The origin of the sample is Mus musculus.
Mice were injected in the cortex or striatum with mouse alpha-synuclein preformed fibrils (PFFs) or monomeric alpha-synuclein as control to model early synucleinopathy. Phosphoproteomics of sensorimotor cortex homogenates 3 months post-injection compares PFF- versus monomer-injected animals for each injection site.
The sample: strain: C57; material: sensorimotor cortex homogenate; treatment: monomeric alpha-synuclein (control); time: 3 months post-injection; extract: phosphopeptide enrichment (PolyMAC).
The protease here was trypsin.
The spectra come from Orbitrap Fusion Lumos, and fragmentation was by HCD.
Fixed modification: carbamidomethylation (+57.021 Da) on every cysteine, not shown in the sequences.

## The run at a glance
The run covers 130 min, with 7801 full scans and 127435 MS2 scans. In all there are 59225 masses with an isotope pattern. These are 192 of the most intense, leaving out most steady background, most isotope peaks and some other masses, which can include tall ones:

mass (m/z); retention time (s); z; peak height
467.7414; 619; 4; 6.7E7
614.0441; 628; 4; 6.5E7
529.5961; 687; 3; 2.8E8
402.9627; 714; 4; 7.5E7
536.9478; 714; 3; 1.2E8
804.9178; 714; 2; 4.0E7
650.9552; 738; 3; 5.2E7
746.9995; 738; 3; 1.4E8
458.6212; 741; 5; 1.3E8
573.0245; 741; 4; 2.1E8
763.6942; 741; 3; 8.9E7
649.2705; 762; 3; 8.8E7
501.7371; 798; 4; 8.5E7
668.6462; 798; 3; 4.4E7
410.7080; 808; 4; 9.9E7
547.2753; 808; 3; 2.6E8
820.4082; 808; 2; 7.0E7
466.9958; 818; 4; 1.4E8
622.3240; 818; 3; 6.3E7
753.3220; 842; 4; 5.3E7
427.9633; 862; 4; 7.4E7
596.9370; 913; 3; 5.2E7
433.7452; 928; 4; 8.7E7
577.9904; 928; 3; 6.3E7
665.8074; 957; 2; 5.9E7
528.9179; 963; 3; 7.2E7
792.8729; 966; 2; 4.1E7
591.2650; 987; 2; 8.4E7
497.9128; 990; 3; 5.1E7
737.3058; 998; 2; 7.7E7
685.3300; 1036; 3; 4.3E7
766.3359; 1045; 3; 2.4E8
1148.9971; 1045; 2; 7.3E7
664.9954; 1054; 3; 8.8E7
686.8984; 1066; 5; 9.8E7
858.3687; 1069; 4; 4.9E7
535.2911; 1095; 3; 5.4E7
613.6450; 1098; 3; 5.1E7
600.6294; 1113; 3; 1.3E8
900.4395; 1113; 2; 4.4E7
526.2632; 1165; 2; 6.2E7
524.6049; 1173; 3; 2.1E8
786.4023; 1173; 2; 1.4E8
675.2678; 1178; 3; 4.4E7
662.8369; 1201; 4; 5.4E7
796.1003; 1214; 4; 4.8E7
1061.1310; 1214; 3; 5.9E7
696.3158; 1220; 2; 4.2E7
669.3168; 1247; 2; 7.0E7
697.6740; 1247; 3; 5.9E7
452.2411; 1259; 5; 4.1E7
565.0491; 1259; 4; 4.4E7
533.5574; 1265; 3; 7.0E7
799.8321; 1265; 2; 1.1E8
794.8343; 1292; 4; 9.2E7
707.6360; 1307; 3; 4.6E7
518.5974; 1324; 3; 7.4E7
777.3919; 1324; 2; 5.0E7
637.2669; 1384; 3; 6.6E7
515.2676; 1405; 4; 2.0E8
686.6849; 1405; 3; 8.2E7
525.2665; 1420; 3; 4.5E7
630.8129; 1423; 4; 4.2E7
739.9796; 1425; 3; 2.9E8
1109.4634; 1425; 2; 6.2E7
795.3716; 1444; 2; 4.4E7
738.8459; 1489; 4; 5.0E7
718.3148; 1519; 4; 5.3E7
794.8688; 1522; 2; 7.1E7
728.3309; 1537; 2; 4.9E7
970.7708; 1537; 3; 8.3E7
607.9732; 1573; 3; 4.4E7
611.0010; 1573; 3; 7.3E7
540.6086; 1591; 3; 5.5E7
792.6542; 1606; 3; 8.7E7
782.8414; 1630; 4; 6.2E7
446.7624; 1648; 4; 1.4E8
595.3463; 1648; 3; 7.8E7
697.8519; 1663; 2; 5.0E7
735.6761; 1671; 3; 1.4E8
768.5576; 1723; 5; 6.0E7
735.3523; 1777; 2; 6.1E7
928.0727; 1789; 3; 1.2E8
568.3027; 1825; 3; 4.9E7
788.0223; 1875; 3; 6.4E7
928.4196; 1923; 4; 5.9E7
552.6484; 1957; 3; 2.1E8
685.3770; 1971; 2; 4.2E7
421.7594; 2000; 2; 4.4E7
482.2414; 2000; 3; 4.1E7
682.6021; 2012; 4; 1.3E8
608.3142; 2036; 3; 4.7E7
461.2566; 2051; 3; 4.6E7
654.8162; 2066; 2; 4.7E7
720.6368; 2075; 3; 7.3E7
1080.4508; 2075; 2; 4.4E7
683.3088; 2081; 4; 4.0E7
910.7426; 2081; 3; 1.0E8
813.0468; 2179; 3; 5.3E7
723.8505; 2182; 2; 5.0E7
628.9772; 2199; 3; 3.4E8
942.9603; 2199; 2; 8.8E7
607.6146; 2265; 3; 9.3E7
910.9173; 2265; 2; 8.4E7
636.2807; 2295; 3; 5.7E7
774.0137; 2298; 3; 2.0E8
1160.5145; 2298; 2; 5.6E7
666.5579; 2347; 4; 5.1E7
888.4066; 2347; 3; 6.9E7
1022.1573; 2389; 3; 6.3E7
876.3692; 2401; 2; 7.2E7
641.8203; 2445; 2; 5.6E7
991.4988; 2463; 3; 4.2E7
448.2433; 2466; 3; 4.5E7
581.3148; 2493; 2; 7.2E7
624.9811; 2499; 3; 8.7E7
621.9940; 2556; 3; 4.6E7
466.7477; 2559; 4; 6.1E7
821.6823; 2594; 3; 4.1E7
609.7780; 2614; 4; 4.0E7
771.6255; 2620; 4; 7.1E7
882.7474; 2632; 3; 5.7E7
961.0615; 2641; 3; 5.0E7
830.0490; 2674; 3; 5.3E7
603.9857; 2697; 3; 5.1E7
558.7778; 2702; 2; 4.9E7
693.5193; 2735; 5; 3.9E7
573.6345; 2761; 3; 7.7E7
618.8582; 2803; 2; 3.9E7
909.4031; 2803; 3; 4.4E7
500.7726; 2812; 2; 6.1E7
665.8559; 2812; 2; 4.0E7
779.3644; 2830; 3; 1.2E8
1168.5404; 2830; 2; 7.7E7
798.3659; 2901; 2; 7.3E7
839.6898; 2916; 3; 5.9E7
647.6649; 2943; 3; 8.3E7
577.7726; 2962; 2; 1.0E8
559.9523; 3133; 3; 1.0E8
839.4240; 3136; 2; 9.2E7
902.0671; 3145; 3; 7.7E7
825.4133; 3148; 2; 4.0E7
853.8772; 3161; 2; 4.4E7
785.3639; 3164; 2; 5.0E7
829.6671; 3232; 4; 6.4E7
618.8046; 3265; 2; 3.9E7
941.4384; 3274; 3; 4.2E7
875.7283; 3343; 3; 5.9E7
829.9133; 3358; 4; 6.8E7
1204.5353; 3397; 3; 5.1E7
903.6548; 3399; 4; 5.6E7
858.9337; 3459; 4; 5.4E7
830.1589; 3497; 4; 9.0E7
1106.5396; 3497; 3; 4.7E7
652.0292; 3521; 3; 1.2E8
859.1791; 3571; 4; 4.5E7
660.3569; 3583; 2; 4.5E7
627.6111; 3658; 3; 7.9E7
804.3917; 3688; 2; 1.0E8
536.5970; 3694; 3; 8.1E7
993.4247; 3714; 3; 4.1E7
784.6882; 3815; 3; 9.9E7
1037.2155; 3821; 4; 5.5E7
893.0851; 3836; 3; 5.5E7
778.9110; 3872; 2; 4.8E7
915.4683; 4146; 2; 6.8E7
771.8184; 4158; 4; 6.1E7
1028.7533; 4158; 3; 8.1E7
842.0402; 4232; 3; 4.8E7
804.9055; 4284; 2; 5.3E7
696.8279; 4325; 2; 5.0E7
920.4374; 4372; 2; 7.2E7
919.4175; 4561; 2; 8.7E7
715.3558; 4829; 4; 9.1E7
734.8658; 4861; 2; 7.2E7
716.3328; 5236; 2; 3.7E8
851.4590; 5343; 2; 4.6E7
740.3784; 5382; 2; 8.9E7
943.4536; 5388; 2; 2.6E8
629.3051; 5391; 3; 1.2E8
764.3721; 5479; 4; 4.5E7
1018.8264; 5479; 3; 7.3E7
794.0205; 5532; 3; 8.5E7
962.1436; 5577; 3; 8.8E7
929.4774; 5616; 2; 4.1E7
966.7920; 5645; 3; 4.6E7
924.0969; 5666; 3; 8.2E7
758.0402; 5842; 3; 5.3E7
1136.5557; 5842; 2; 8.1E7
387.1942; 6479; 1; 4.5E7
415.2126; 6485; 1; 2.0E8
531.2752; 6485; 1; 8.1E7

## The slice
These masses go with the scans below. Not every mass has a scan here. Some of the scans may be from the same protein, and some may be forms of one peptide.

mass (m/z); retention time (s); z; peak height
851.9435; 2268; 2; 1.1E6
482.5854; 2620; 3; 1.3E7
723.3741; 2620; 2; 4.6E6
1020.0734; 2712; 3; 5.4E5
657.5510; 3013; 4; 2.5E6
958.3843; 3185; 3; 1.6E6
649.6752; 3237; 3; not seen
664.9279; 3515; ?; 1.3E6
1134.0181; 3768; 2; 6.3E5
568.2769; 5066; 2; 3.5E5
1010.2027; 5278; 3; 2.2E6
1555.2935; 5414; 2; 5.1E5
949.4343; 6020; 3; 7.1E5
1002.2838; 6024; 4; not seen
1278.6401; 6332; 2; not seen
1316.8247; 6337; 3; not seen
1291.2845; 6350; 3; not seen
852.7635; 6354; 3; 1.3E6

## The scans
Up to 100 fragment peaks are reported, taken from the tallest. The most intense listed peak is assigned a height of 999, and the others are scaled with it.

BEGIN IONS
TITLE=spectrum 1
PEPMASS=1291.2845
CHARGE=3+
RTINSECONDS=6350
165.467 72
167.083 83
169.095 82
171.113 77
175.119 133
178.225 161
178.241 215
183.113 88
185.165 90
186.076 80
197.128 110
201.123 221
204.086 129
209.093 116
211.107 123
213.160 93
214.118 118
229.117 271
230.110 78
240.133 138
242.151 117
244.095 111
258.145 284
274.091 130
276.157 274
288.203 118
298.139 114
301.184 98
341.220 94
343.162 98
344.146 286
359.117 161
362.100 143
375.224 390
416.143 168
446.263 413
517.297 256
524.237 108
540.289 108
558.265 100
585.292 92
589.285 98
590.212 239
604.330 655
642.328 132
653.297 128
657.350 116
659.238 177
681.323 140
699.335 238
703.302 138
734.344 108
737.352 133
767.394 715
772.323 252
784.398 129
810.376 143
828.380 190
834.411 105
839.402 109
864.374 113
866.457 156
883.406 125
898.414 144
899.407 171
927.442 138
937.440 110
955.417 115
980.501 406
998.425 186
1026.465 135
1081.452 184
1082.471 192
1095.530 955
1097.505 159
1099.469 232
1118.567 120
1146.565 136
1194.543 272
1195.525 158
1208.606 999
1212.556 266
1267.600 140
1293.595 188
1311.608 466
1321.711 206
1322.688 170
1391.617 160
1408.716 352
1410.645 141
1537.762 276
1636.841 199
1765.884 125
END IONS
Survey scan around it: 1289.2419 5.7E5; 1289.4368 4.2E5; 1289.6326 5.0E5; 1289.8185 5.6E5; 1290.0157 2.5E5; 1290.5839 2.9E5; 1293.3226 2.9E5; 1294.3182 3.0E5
Suggested sequence: LDDMDLS(+79.97)PETLVGGENGALVEVESLLDNVYSAAVEK, moderate; or LDDMDLSPET(+79.97)LVGGENGALVEVESLLDNVYSAAVEK, very low
The doubt is over which residue is modified.
Marked peaks (top candidate): AV internal = 171.11 | LV-CO internal = 185.17 | a2 = 201.12 | b2-H2O = 211.11 | LV internal = 213.16 | NV internal = 214.12 | b2 = 229.12 | GAL internal = 242.15 | y2-H2O = 258.15 | y2 = 276.16 | GALV internal = 341.22 | LDN internal = 343.16 | b3 = 344.15 | DDM internal = 362.10 | y3 = 375.22 | y4 = 446.26 | y5 = 517.30 | b5 = 590.21 | y6 = 604.33 | b6 = 703.30 | y7 = 767.39 | b7-H3PO4 = 772.32 | y8 = 866.46 | y9 = 980.50 | b9-H3PO4 = 998.43 | y10 = 1095.53 | b10-H3PO4 = 1099.47 | y11 = 1208.61 | b11-H3PO4 = 1212.56 | b12-H3PO4 = 1311.61 | y12 = 1321.71 | y13 = 1408.72 | y14 = 1537.76 | y15 = 1636.84 | y16 = 1765.88

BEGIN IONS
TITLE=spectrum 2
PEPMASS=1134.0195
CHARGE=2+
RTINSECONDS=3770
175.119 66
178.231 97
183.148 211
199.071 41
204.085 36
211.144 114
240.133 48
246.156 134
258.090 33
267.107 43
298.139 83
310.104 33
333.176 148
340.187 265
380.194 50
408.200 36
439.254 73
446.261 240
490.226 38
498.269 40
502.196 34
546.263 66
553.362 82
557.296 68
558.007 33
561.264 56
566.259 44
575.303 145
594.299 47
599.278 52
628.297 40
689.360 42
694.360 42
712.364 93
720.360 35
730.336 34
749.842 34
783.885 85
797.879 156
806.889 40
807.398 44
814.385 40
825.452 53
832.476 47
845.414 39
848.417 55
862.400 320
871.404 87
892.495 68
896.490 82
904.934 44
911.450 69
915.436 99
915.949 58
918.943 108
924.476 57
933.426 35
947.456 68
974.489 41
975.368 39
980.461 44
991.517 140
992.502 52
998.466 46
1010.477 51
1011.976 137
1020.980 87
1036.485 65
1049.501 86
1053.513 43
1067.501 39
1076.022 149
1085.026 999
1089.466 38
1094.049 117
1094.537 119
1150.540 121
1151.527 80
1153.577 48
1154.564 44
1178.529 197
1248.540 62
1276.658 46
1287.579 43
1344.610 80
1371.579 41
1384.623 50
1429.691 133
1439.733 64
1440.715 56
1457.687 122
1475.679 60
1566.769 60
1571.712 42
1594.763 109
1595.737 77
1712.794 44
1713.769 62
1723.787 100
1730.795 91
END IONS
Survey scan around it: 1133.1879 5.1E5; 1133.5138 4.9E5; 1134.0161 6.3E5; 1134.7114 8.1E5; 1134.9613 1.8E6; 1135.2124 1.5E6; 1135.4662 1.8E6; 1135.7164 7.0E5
Suggested sequence: PIEVCMYREPS(+79.97)LHEIGEK, very high
Marked peaks: a2 = 183.15 | b2 = 211.14 | HE internal = 267.11 | y3 = 333.18 | b3 = 340.19 | LHE internal = 380.19 | b4 = 439.25 | y4 = 446.26 | YREP internal = 546.26 | y5-H2O = 557.30 | y5 = 575.30 | b5 = 599.28 | y6-H2O = 694.36 | y6 = 712.36 | y12-H3PO4++ = 720.36 | b6 = 730.34 | b13-H3PO4++ = 797.88 | y7 = 825.45 | b14-H3PO4++ = 862.40 | y15-H3PO4++ = 915.44 | b15-H3PO4++ = 918.94 | b16-H3PO4++ = 947.46 | y9-H3PO4 = 991.52 | b17-H3PO4++ = 1011.98 | y17-H3PO4++ = 1036.49 | b8 = 1049.50 | p-H3PO4++ = 1085.03 | a9 = 1150.54 | b9 = 1178.53 | y11-H3PO4 = 1276.66 | b11-H3PO4 = 1344.61 | y12-H3PO4 = 1439.73 | b12-H3PO4 = 1457.69 | b13-H3PO4 = 1594.76 | b14-H3PO4 = 1723.79 | y14-H3PO4 = 1730.80

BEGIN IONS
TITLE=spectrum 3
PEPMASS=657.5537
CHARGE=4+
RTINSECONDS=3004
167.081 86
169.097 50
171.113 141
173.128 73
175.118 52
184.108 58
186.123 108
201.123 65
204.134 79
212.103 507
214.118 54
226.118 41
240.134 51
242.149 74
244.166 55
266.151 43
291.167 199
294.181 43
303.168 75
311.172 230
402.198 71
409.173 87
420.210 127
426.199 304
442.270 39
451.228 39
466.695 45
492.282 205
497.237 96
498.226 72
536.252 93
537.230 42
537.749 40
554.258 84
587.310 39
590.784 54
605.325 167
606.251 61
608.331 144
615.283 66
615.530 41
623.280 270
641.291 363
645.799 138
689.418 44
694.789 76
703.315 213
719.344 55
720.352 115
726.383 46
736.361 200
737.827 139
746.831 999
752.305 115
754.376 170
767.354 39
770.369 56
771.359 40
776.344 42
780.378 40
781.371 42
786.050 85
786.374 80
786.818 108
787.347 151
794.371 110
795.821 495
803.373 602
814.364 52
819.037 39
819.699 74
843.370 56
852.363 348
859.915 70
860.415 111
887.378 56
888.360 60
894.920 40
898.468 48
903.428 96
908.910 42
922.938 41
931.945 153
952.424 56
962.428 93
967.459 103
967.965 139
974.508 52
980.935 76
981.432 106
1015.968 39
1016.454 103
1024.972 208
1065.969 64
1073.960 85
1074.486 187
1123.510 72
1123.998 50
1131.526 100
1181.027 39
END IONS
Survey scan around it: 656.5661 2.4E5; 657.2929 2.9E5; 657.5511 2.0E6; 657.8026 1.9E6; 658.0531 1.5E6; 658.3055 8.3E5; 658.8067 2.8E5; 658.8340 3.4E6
Suggested sequence: AVPNVDAGSIISDTERS(+79.97)DDGKESGK, low; or AVPNVDAGSIISDT(+79.97)ERSDDGKESGK, very low
The doubt is over which residue is modified.
Marked peaks (top candidate): b2 = 171.11 | SI-CO internal = 173.13 | PN-CO internal = 184.11 | y2-H2O = 186.12 | SI internal = 201.12 | y2 = 204.13 | PN internal = 212.10 | NV internal = 214.12 | y3 = 291.17 | y6++ = 303.17 | VPN internal = 311.17 | y4-H2O = 402.20 | y4 = 420.21 | PNVD internal = 426.20 | PNVDA internal = 497.24 | PNVDAG internal = 554.26 | y6-H2O = 587.31 | y6 = 605.33 | y12-H3PO4++ = 645.80 | y12++ = 694.79 | y7-NH3 = 703.32 | y7 = 720.35 | y14-H3PO4++ = 746.83 | y13++ = 752.31 | y14-H2O++ = 786.82 | y22+++ = 787.35 | b9-NH3 = 794.37 | y14++ = 795.82 | y15-H3PO4++ = 803.37 | y23+++ = 819.70 | y15-H2O++ = 843.37 | y15++ = 852.36 | y16-H3PO4++ = 859.92 | y16-H3PO4++ iso1 = 860.42 | y17-H3PO4++ = 903.43 | y16++ = 908.91 | y18-H3PO4++ = 931.95 | y17++ = 952.42 | y19-H3PO4++ = 967.46 | y19-H3PO4++ iso1 = 967.97 | y18++ = 980.94 | y18++ iso1 = 981.43 | y19++ = 1016.45 | y20-H3PO4++ = 1024.97 | y20++ = 1073.96 | y21++ = 1123.51 | y22-H3PO4++ = 1131.53

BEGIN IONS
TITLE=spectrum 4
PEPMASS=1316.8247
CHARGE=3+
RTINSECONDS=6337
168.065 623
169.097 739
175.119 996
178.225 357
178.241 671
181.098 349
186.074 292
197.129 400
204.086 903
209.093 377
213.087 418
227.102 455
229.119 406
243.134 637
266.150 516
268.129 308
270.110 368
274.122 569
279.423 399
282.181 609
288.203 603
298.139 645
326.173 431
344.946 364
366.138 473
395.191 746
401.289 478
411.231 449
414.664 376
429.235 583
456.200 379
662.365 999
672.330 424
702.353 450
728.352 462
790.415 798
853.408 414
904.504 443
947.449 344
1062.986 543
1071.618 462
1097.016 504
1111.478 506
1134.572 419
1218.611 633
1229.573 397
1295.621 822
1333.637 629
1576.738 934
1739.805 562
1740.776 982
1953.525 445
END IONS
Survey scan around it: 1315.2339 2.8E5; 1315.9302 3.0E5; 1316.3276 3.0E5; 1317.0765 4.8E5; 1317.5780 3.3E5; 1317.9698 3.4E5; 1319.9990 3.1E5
Suggested sequence: none found

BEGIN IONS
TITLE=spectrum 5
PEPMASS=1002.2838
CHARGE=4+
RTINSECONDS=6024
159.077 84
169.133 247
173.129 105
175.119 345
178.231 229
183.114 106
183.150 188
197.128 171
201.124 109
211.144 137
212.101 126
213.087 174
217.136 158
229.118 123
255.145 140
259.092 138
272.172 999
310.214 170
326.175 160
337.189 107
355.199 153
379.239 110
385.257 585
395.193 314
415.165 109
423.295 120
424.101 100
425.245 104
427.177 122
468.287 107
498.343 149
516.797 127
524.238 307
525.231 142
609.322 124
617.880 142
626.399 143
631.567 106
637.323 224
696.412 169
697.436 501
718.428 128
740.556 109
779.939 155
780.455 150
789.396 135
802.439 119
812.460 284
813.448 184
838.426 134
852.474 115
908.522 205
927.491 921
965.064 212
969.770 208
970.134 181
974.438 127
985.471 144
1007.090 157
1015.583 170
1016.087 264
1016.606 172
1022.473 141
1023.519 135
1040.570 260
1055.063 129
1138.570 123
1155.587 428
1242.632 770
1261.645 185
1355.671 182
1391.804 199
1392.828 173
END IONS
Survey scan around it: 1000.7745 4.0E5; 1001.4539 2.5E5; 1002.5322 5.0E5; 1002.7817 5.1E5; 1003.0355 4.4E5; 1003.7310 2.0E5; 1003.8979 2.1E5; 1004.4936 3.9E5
Suggested sequence: SAPVLIHTSKPFLPDIVLTPLS(+79.97)DELSDIDDAQILPR, moderate; or SAPVLIHTSKPFLPDIVLT(+79.97)PLSDELSDIDDAQILPR, very low
The doubt is over which residue is modified.
Marked peaks (top candidate): b2 = 159.08 | PV-CO internal = 169.13 | LS-CO internal = 173.13 | y1 = 175.12 | LS-H2O internal = 183.11 | LP-CO internal = 183.15 | PV internal = 197.13 | LS internal = 201.12 | LP internal = 211.14 | PD internal = 213.09 | DI internal = 229.12 | y2-NH3 = 255.15 | y2 = 272.17 | PVL internal = 310.21 | b4-H2O = 337.19 | b4 = 355.20 | y3 = 385.26 | PVLI internal = 423.30 | b5 = 468.29 | y4 = 498.34 | y5 = 626.40 | b13++ = 696.41 | y6 = 697.44 | b7 = 718.43 | b15++ = 802.44 | y7 = 812.46 | b17++ = 908.52 | y8 = 927.49 | b18++ = 965.06 | b19-NH3++ = 1007.09 | b19++ = 1015.58 | b19++ iso1 = 1016.09 | b10-H2O = 1016.61 | y9 = 1040.57 | y10-NH3 = 1138.57 | y10 = 1155.59 | y11 = 1242.63 | y24-H2O++ = 1355.67 | b13 = 1391.80

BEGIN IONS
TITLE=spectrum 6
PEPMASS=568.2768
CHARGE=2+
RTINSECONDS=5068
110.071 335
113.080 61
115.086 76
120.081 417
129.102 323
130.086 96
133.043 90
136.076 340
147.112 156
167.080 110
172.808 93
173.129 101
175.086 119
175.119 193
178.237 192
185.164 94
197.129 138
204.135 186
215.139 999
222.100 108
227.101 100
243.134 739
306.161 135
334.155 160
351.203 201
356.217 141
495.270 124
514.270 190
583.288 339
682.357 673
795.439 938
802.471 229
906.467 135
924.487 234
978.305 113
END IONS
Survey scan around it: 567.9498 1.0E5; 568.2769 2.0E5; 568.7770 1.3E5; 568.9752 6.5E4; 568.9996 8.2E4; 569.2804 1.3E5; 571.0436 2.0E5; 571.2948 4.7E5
Suggested sequence: LELVS(+79.97)YFGK, very high
Marked peaks: Imm-F = 120.08 | y1-H2O = 129.10 | y1-NH3 = 130.09 | Imm-Y = 136.08 | y1 = 147.11 | y2 = 204.14 | a2 = 215.14 | b2 = 243.13 | y3 = 351.20 | b3 = 356.22 | y4 = 514.27 | y5-H3PO4 = 583.29 | y6-H3PO4 = 682.36 | y7-H3PO4 = 795.44 | y8-H3PO4 = 924.49

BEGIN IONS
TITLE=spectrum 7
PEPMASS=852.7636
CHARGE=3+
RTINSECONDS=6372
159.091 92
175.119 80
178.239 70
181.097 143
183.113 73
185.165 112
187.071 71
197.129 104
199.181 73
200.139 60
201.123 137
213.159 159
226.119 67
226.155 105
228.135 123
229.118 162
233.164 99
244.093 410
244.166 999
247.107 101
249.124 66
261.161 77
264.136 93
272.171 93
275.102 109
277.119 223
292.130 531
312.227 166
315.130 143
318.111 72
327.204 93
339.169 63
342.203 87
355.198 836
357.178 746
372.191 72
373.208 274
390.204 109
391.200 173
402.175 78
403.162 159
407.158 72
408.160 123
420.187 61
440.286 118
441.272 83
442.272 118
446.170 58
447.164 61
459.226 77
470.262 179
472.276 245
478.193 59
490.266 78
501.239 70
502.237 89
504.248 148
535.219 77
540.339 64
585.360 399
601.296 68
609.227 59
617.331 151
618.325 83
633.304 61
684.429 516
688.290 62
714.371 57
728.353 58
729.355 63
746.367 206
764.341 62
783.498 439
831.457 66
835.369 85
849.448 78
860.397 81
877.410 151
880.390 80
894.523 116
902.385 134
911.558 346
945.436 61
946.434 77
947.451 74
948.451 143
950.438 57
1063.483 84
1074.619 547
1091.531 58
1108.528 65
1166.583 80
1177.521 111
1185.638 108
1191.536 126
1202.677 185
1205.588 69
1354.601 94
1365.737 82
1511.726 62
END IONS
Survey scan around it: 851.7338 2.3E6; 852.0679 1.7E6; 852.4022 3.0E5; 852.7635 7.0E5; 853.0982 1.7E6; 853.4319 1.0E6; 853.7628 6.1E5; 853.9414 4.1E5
Suggested sequence: LDQLFEMADQYQYQVVLVEPK, very high
Marked peaks: VL-CO internal = 185.17 | AD internal = 187.07 | QV-CO internal = 200.14 | a2 = 201.12 | VL internal = 213.16 | y2-H2O = 226.16 | QV internal = 228.14 | b2 = 229.12 | LF-CO internal = 233.16 | DQ internal = 244.09 | y2 = 244.17 | FE-CO internal = 249.12 | LF internal = 261.16 | QY-CO internal = 264.14 | FE internal = 277.12 | QY internal = 292.13 | VVL internal = 312.23 | ADQ internal = 315.13 | MAD internal = 318.11 | QVV internal = 327.20 | b3-H2O = 339.17 | LVE internal = 342.20 | y3-H2O = 355.20 | b3 = 357.18 | LFE-H2O internal = 372.19 | y3 = 373.21 | LFE internal = 390.20 | YQV internal = 391.20 | DQY internal = 407.16 | FEM internal = 408.16 | QYQ internal = 420.19 | QVVL internal = 440.29 | VLVE internal = 441.27 | MADQ internal = 446.17 | b4 = 470.26 | y4 = 472.28 | ADQY internal = 478.19 | YQVV internal = 490.27 | DQLF internal = 504.25 | DQYQ internal = 535.22 | y5 = 585.36 | b5 = 617.33 | y6 = 684.43 | b6 = 746.37 | y7 = 783.50 | b7 = 877.41 | y8-NH3 = 894.52 | y8 = 911.56 | b8 = 948.45 | b9 = 1063.48 | y9 = 1074.62 | b10 = 1191.54 | y10 = 1202.68 | b11 = 1354.60 | y11 = 1365.74

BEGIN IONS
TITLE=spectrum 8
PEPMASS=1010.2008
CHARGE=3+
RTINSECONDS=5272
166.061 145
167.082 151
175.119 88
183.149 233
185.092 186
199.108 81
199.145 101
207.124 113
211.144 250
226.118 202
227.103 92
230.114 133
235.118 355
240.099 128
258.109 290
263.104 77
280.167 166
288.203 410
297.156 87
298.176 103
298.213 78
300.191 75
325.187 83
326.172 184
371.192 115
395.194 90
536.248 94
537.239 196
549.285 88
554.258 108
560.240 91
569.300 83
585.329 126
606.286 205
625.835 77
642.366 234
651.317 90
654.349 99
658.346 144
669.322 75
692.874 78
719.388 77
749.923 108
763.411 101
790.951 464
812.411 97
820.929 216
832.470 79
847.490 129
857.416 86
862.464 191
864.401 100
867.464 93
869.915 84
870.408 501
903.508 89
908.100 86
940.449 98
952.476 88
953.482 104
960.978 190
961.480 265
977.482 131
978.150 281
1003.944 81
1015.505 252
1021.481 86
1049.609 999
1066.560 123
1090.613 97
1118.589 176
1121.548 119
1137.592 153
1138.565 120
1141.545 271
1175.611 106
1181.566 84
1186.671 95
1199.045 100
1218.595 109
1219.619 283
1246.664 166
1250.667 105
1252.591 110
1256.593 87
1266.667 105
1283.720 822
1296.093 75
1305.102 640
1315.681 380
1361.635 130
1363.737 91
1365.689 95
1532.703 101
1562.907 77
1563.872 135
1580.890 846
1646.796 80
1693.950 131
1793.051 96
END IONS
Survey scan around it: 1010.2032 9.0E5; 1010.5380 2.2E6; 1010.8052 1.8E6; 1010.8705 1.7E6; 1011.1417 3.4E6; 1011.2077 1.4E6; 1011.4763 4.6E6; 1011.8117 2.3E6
Suggested sequence: QEINS(+79.97)PTSTVVVIPSIPHPSLNHGLLAK, moderate; or QEINSPTS(+79.97)TVVVIPSIPHPSLNHGLLAK, very low; or QEINSPTST(+79.97)VVVIPSIPHPSLNHGLLAK, very low; or QEINSPT(+79.97)STVVVIPSIPHPSLNHGLLAK, very low
The doubt is over which residue is modified.
Marked peaks (top candidate): a2 = 230.11 | b2-H2O = 240.10 | b2 = 258.11 | IPS-H2O internal = 280.17 | IPS internal = 298.18 | VVV internal = 298.21 | TVV internal = 300.19 | b3 = 371.19 | b5-H3PO4 = 554.26 | y11-NH3++ = 585.33 | y12++ = 642.37 | b6-H3PO4 = 651.32 | y15++ = 790.95 | y16++ = 847.49 | b9-H3PO4 = 940.45 | y10 = 1049.61 | b11-H3PO4 = 1138.57 | y11 = 1186.67 | y12 = 1283.72 | y15-NH3 = 1563.87 | y15 = 1580.89 | y17 = 1793.05

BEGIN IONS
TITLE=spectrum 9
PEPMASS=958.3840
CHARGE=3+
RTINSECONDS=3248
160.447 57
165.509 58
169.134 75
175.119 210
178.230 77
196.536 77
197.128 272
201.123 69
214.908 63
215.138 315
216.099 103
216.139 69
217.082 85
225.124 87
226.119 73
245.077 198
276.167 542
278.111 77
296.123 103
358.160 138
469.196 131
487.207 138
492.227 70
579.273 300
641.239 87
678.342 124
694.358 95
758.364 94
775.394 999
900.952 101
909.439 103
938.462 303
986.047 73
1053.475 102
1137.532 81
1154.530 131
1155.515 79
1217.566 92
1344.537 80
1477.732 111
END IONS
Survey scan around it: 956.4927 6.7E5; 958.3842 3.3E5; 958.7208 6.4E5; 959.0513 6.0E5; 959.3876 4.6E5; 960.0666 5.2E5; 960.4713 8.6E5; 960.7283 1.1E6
Suggested sequence: EIEDLSQS(+79.97)QS(+79.97)PESETDYPVSTDTR, very low; or EIEDLS(+79.97)QSQS(+79.97)PESETDYPVSTDTR, very low; or EIEDLSQSQS(+79.97)PES(+79.97)ETDYPVSTDTR, very low
The doubt is over which residue is modified.
Marked peaks (top candidate): PV-CO internal = 169.13 | y1 = 175.12 | PV internal = 197.13 | LS internal = 201.12 | a2 = 215.14 | SQ internal = 216.10 | ES internal = 217.08 | b2-H2O = 225.12 | ED internal = 245.08 | y2 = 276.17 | IED internal = 358.16 | b4-H2O = 469.20 | b4 = 487.21 | y5 = 579.27 | y6 = 678.34 | y7-NH3 = 758.36 | y7 = 775.39 | y8 = 938.46 | y9 = 1053.48 | y10 = 1154.53

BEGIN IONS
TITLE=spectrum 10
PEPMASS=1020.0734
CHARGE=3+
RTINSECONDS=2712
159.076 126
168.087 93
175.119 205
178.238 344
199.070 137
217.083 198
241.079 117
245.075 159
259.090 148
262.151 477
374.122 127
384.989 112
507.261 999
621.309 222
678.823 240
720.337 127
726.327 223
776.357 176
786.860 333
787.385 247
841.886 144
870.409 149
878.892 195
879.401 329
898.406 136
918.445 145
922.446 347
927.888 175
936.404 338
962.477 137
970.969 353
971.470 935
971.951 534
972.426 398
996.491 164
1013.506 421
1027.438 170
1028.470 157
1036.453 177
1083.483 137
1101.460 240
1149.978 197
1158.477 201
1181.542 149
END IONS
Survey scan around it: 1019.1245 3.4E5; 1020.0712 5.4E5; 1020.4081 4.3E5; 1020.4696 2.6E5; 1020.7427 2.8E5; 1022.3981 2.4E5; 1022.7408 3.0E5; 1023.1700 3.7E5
Suggested sequence: GTLDEEDEEADS(+79.97)DTDDIDHRVTEESR, high
Marked peaks: b2 = 159.08 | y1 = 175.12 | y2 = 262.15 | y8++ = 507.26 | y10++ = 621.31 | y11++ = 678.82 | y13++ = 786.86 | y15-H3PO4++ = 878.89 | y15++ = 927.89 | y16-H3PO4++ = 936.40 | y8-NH3 = 996.49 | y8 = 1013.51 | y18-H3PO4++ = 1036.45 | y20-H3PO4++ = 1158.48

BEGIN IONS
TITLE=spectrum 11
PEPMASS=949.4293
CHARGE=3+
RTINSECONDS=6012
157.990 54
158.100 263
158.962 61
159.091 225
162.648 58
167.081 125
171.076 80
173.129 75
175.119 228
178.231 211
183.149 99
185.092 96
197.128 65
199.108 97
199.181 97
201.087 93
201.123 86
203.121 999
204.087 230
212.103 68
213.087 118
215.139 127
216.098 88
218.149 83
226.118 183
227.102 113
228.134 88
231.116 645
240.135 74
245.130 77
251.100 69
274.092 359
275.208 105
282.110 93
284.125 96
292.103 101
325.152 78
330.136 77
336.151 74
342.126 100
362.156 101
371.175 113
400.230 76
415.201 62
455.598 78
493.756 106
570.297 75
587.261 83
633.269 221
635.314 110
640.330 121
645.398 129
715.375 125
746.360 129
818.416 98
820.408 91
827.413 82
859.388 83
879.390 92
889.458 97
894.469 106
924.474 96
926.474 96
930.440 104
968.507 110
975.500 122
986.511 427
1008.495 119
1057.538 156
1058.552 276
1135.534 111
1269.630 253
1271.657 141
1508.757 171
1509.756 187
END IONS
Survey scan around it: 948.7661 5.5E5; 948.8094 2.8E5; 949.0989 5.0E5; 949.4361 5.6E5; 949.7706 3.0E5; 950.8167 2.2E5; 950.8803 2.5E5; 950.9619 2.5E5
Suggested sequence: MVMPSWFDLMGLS(+79.97)PDAPEDEAGIKK at M+2, high
Marked peaks: Imm-W = 159.09 | a2 = 203.12 | b2 = 231.12 | y2 = 275.21 | PDA internal = 284.13 | PED internal = 342.13 | b3 = 362.16 | VMPS internal = 415.20 | y9++ = 493.76 | PSWFD internal = 633.27 | y12++ = 635.31 | y6 = 645.40 | y16-H3PO4++ = 820.41 | b7 = 879.39 | y8 = 889.46 | y9-H2O = 968.51 | y9 = 986.51 | y10 = 1057.54 | y12 = 1269.63 | y15-H3PO4 = 1508.76 | y15-H3PO4 iso1 = 1509.76

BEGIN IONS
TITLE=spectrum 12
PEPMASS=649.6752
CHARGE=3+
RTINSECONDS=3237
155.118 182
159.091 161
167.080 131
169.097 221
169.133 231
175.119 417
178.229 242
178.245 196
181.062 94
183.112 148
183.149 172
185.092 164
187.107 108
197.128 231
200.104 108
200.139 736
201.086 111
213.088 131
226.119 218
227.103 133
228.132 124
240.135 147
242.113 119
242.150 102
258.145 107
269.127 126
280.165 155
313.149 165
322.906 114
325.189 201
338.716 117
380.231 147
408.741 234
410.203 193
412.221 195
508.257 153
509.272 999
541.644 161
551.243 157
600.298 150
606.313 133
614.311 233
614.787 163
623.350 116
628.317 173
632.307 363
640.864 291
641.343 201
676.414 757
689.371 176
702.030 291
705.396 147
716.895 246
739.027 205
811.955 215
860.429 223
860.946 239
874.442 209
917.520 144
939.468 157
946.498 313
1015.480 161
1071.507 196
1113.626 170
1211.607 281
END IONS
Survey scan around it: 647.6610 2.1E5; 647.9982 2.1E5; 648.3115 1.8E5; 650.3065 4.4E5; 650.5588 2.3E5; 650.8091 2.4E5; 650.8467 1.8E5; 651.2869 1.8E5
Suggested sequence: NLPPSGAVPVTGT(+79.97)PPHVVK, high
Marked peaks: a2 = 200.14 | b2 = 228.13 | VTG-H2O internal = 240.14 | PSG internal = 242.11 | VTG internal = 258.15 | PSGA internal = 313.15 | b3 = 325.19 | y6++ = 338.72 | y7-H3PO4++ = 380.23 | y8-H3PO4++ = 408.74 | PPSGA internal = 410.20 | PSGAV internal = 412.22 | y9++ = 508.26 | b5 = 509.27 | y11++ = 606.31 | y6 = 676.41 | y17++ = 860.43 | y9-H3PO4 = 917.52 | y9 = 1015.48 | y11-H3PO4 = 1113.63 | y11 = 1211.61

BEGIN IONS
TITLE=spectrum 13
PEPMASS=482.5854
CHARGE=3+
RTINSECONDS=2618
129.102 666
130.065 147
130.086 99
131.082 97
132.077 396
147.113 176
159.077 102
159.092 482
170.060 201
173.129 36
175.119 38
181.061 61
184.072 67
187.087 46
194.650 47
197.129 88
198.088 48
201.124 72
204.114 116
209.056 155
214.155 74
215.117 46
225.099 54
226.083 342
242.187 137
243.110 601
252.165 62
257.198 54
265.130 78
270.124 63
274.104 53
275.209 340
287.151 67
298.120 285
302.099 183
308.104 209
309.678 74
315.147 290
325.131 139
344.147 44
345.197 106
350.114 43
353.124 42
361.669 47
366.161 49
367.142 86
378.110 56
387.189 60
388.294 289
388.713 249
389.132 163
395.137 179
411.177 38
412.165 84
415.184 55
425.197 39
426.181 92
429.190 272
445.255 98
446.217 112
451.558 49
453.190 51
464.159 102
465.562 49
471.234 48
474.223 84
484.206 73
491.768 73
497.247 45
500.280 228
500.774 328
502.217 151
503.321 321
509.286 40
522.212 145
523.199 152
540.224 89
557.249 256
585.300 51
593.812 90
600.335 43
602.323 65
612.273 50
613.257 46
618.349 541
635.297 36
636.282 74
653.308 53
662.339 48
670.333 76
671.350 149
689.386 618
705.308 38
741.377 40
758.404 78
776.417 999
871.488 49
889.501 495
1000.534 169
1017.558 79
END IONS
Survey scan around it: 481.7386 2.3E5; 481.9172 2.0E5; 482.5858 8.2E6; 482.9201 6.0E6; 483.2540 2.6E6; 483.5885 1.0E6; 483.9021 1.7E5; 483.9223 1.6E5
Suggested sequence: NQWQLSADDLKK, very high
Marked peaks: y1-H2O = 129.10 | y1-NH3 = 130.09 | SA-CO internal = 131.08 | y1 = 147.11 | SA internal = 159.08 | Imm-W = 159.09 | LS-CO internal = 173.13 | y3++ = 194.65 | LS internal = 201.12 | a2 = 215.12 | b2-H2O = 225.10 | b2-NH3 = 226.08 | LK internal = 242.19 | b2 = 243.11 | y4++ = 252.17 | y2-H2O = 257.20 | SAD internal = 274.10 | y2 = 275.21 | QW-CO internal = 287.15 | ADD internal = 302.10 | y5++ = 309.68 | QW internal = 315.15 | DDL internal = 344.15 | y6++ = 345.20 | LSAD internal = 387.19 | y3 = 388.29 | y7++ = 388.71 | SADD internal = 389.13 | b3-H2O = 411.18 | b3-NH3 = 412.17 | ADDL internal = 415.18 | b3 = 429.19 | y8++ = 445.26 | y9-H2O++ = 500.28 | y9-NH3++ = 500.77 | y4 = 503.32 | y9++ = 509.29 | b4-NH3 = 540.22 | b4 = 557.25 | y10-NH3++ = 593.81 | y5-H2O = 600.34 | y10++ = 602.32 | y5 = 618.35 | b5-NH3 = 653.31 | b5 = 670.33 | y6 = 689.39 | y7-H2O = 758.40 | y7 = 776.42 | y8-H2O = 871.49 | y8 = 889.50 | y9-NH3 = 1000.53 | y9 = 1017.56

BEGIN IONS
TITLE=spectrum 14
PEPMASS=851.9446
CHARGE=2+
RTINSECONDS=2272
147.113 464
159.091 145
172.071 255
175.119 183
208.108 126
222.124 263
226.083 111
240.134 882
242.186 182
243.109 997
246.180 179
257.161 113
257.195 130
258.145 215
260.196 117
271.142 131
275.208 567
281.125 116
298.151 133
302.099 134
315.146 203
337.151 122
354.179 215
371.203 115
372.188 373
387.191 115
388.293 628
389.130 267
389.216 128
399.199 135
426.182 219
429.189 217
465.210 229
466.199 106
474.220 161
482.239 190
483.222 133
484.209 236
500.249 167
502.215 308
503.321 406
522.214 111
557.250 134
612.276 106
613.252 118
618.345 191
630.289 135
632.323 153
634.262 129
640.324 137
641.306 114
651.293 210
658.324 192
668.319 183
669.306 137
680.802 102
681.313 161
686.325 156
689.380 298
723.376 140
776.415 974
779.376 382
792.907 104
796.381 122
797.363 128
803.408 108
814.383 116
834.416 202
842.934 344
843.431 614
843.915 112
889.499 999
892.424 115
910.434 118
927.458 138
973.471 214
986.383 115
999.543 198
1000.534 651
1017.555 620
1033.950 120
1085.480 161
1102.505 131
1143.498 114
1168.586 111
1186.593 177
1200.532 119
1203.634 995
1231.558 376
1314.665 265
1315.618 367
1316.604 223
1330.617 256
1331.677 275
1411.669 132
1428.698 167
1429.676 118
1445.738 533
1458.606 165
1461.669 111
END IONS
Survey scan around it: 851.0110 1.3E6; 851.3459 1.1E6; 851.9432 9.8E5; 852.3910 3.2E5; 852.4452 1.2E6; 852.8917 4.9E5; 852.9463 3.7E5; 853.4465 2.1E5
Against scan 13, the neutral mass is about 257.14 Da heavier. Shared peaks include that scan's y2, y3, y4, y5, y6, y7, y8 and y9. Moved by the same mass: scan 13's b2 to 500.25 (b4 here), b3 to 686.33 (b5 here), b4 to 814.38 (b6 here), b5 to 927.46 (b7 here).
Suggested sequence: EKNQWQLSADDLKK, very high
Marked peaks: y1 = 147.11 | Imm-W = 159.09 | b2-H2O = 240.13 | LK internal = 242.19 | y2-H2O = 257.20 | b2 = 258.15 | y2 = 275.21 | ADD internal = 302.10 | QW internal = 315.15 | b3-H2O = 354.18 | KNQ internal = 371.20 | b3 = 372.19 | y3 = 388.29 | SADD internal = 389.13 | NQW internal = 429.19 | b4-H2O = 482.24 | b4-NH3 = 483.22 | b4 = 500.25 | y4 = 503.32 | NQWQ internal = 557.25 | y5 = 618.35 | b5-H2O = 668.32 | b5-NH3 = 669.31 | b5 = 686.33 | y6 = 689.38 | y12++ = 723.38 | y7 = 776.42 | b6-H2O = 796.38 | b6-NH3 = 797.36 | b6 = 814.38 | p-H2O++ = 842.93 | p-NH3++ = 843.43 | y8 = 889.50 | b7-NH3 = 910.43 | b7 = 927.46 | y9-H2O = 999.54 | y9-NH3 = 1000.53 | y9 = 1017.56 | y10 = 1203.63 | y11-NH3 = 1314.67 | y12 = 1445.74
Probable second peptide in the scan: GNAMVEEGHFAAEDVK [z=2] - b2 = 172.07 | b3 = 243.11 | y2 = 246.18 | y6 = 632.32 | y9 = 973.47 | y11 = 1231.56 | y13 = 1461.67

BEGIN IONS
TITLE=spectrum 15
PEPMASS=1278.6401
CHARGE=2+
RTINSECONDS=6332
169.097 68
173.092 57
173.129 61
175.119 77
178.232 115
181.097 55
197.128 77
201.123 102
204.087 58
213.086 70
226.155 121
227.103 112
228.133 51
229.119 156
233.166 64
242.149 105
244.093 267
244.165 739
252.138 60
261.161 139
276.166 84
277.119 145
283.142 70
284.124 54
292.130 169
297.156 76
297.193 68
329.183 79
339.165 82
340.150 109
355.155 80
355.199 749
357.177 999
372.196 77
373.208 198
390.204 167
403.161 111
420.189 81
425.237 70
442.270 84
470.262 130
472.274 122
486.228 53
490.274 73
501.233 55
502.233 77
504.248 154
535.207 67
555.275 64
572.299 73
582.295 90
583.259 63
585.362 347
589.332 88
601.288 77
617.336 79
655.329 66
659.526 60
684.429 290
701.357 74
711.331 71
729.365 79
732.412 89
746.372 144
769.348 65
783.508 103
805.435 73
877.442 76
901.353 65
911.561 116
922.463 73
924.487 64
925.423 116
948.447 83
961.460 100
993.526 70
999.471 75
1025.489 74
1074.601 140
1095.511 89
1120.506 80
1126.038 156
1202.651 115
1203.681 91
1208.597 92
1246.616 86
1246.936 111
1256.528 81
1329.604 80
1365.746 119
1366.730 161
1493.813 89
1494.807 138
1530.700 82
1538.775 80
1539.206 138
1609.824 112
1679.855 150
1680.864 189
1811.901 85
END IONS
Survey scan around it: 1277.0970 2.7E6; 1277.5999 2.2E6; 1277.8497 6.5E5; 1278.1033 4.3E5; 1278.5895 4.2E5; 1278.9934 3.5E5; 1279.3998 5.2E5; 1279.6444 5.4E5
The same neutral mass as scan 7, at another charge. Shared peaks include scan 7's y2, y3, y4, y5, y6, y7, y8 and y11.
Suggested sequence: LDQLFEMADQYQYQVVLVEPK, very high
Marked peaks: a2 = 201.12 | y2-H2O = 226.16 | EP internal = 227.10 | QV internal = 228.13 | b2 = 229.12 | LF-CO internal = 233.17 | QL internal = 242.15 | DQ internal = 244.09 | y2 = 244.17 | LF internal = 261.16 | FE internal = 277.12 | QY internal = 292.13 | a3 = 329.18 | b3-H2O = 339.17 | b3-NH3 = 340.15 | y3-H2O = 355.20 | b3 = 357.18 | y3 = 373.21 | LFE internal = 390.20 | QYQ internal = 420.19 | b4 = 470.26 | y4 = 472.27 | DQLF internal = 504.25 | y5 = 585.36 | a5 = 589.33 | b5 = 617.34 | y6 = 684.43 | b6 = 746.37 | y7 = 783.51 | y8 = 911.56 | b8 = 948.45 | y16-H2O++ = 961.46 | y11 = 1365.75 | y12 = 1493.81 | y12 iso1 = 1494.81 | y14 = 1679.86 | y14 iso1 = 1680.86

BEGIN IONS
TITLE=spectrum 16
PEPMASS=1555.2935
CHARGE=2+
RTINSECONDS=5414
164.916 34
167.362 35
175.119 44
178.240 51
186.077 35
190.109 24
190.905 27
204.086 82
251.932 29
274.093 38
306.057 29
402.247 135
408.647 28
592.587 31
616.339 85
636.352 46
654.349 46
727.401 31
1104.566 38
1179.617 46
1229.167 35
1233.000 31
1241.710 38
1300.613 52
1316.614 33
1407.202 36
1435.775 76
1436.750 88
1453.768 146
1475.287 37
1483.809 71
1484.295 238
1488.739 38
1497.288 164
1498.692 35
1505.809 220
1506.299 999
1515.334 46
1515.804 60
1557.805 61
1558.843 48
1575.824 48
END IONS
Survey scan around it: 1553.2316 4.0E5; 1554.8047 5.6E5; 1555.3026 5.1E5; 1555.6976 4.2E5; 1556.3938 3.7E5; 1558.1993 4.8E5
Suggested sequence: TPLENVPGNLS(+79.97)PIKDPDRLLQDVDINR at M+1, high
Marked peaks: y1 = 175.12 | y3 = 402.25 | y5 = 616.34 | b6 = 654.35 | b11-H3PO4 = 1104.57 | y20++ = 1179.62 | y10 = 1241.71 | y12-H2O = 1435.78 | y12-NH3 = 1436.75 | y12 = 1453.77 | p-H3PO4++ = 1505.81 | p-H3PO4++ iso1 = 1506.30 | b15-H3PO4 = 1557.81

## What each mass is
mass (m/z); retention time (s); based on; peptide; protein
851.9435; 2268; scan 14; EKNQWQLSADDLKK; Cnp
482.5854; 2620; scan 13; NQWQLSADDLKK; Cnp
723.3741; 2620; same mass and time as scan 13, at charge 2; NQWQLSADDLKK; Cnp
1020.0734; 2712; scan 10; GTLDEEDEEADS(+79.97)DTDDIDHRVTEESR; Gpn1
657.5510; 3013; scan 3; AVPNVDAGSIISDTERS(+79.97)DDGKESGK (site uncertain); Nbea
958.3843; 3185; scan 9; EIEDLSQS(+79.97)QS(+79.97)PESETDYPVSTDTR (only a guess); Nbea, if the peptide is right
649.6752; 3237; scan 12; NLPPSGAVPVTGT(+79.97)PPHVVK; G3bp1
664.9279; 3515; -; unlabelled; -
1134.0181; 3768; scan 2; PIEVCMYREPS(+79.97)LHEIGEK; Fgf12
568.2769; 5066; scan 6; LELVS(+79.97)YFGK; Cnp
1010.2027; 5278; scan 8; QEINS(+79.97)PTSTVVVIPSIPHPSLNHGLLAK (site uncertain); Nbea
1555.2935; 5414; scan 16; TPLENVPGNLS(+79.97)PIKDPDRLLQDVDINR at M+1; Nbea
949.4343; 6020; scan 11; MVMPSWFDLMGLS(+79.97)PDAPEDEAGIKK at M+2; Lypla2
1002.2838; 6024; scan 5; SAPVLIHTSKPFLPDIVLTPLS(+79.97)DELSDIDDAQILPR (site uncertain); Ralgapa1
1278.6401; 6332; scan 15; LDQLFEMADQYQYQVVLVEPK; Cnp
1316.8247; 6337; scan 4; unlabelled; -
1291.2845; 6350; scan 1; LDDMDLS(+79.97)PETLVGGENGALVEVESLLDNVYSAAVEK (site uncertain); Nbea
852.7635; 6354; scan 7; LDQLFEMADQYQYQVVLVEPK; Cnp

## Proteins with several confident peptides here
- Scans 1, 3, 8 and 16: 4 peptides of Neurobeachin (Nbea, Q9EPN1). These scans cover residues 1061-1096, 1241-1265, 1509-1535 and 1592-1619 of its 2936 residues. Scan 9 may belong here too.
- Scans 6, 7, 13, 14 and 15: 4 peptides of 2',3'-cyclic-nucleotide 3'-phosphodiesterase (Cnp, P16330). These scans cover residues 130-150, 162-175 and 235-243 of its 420 residues.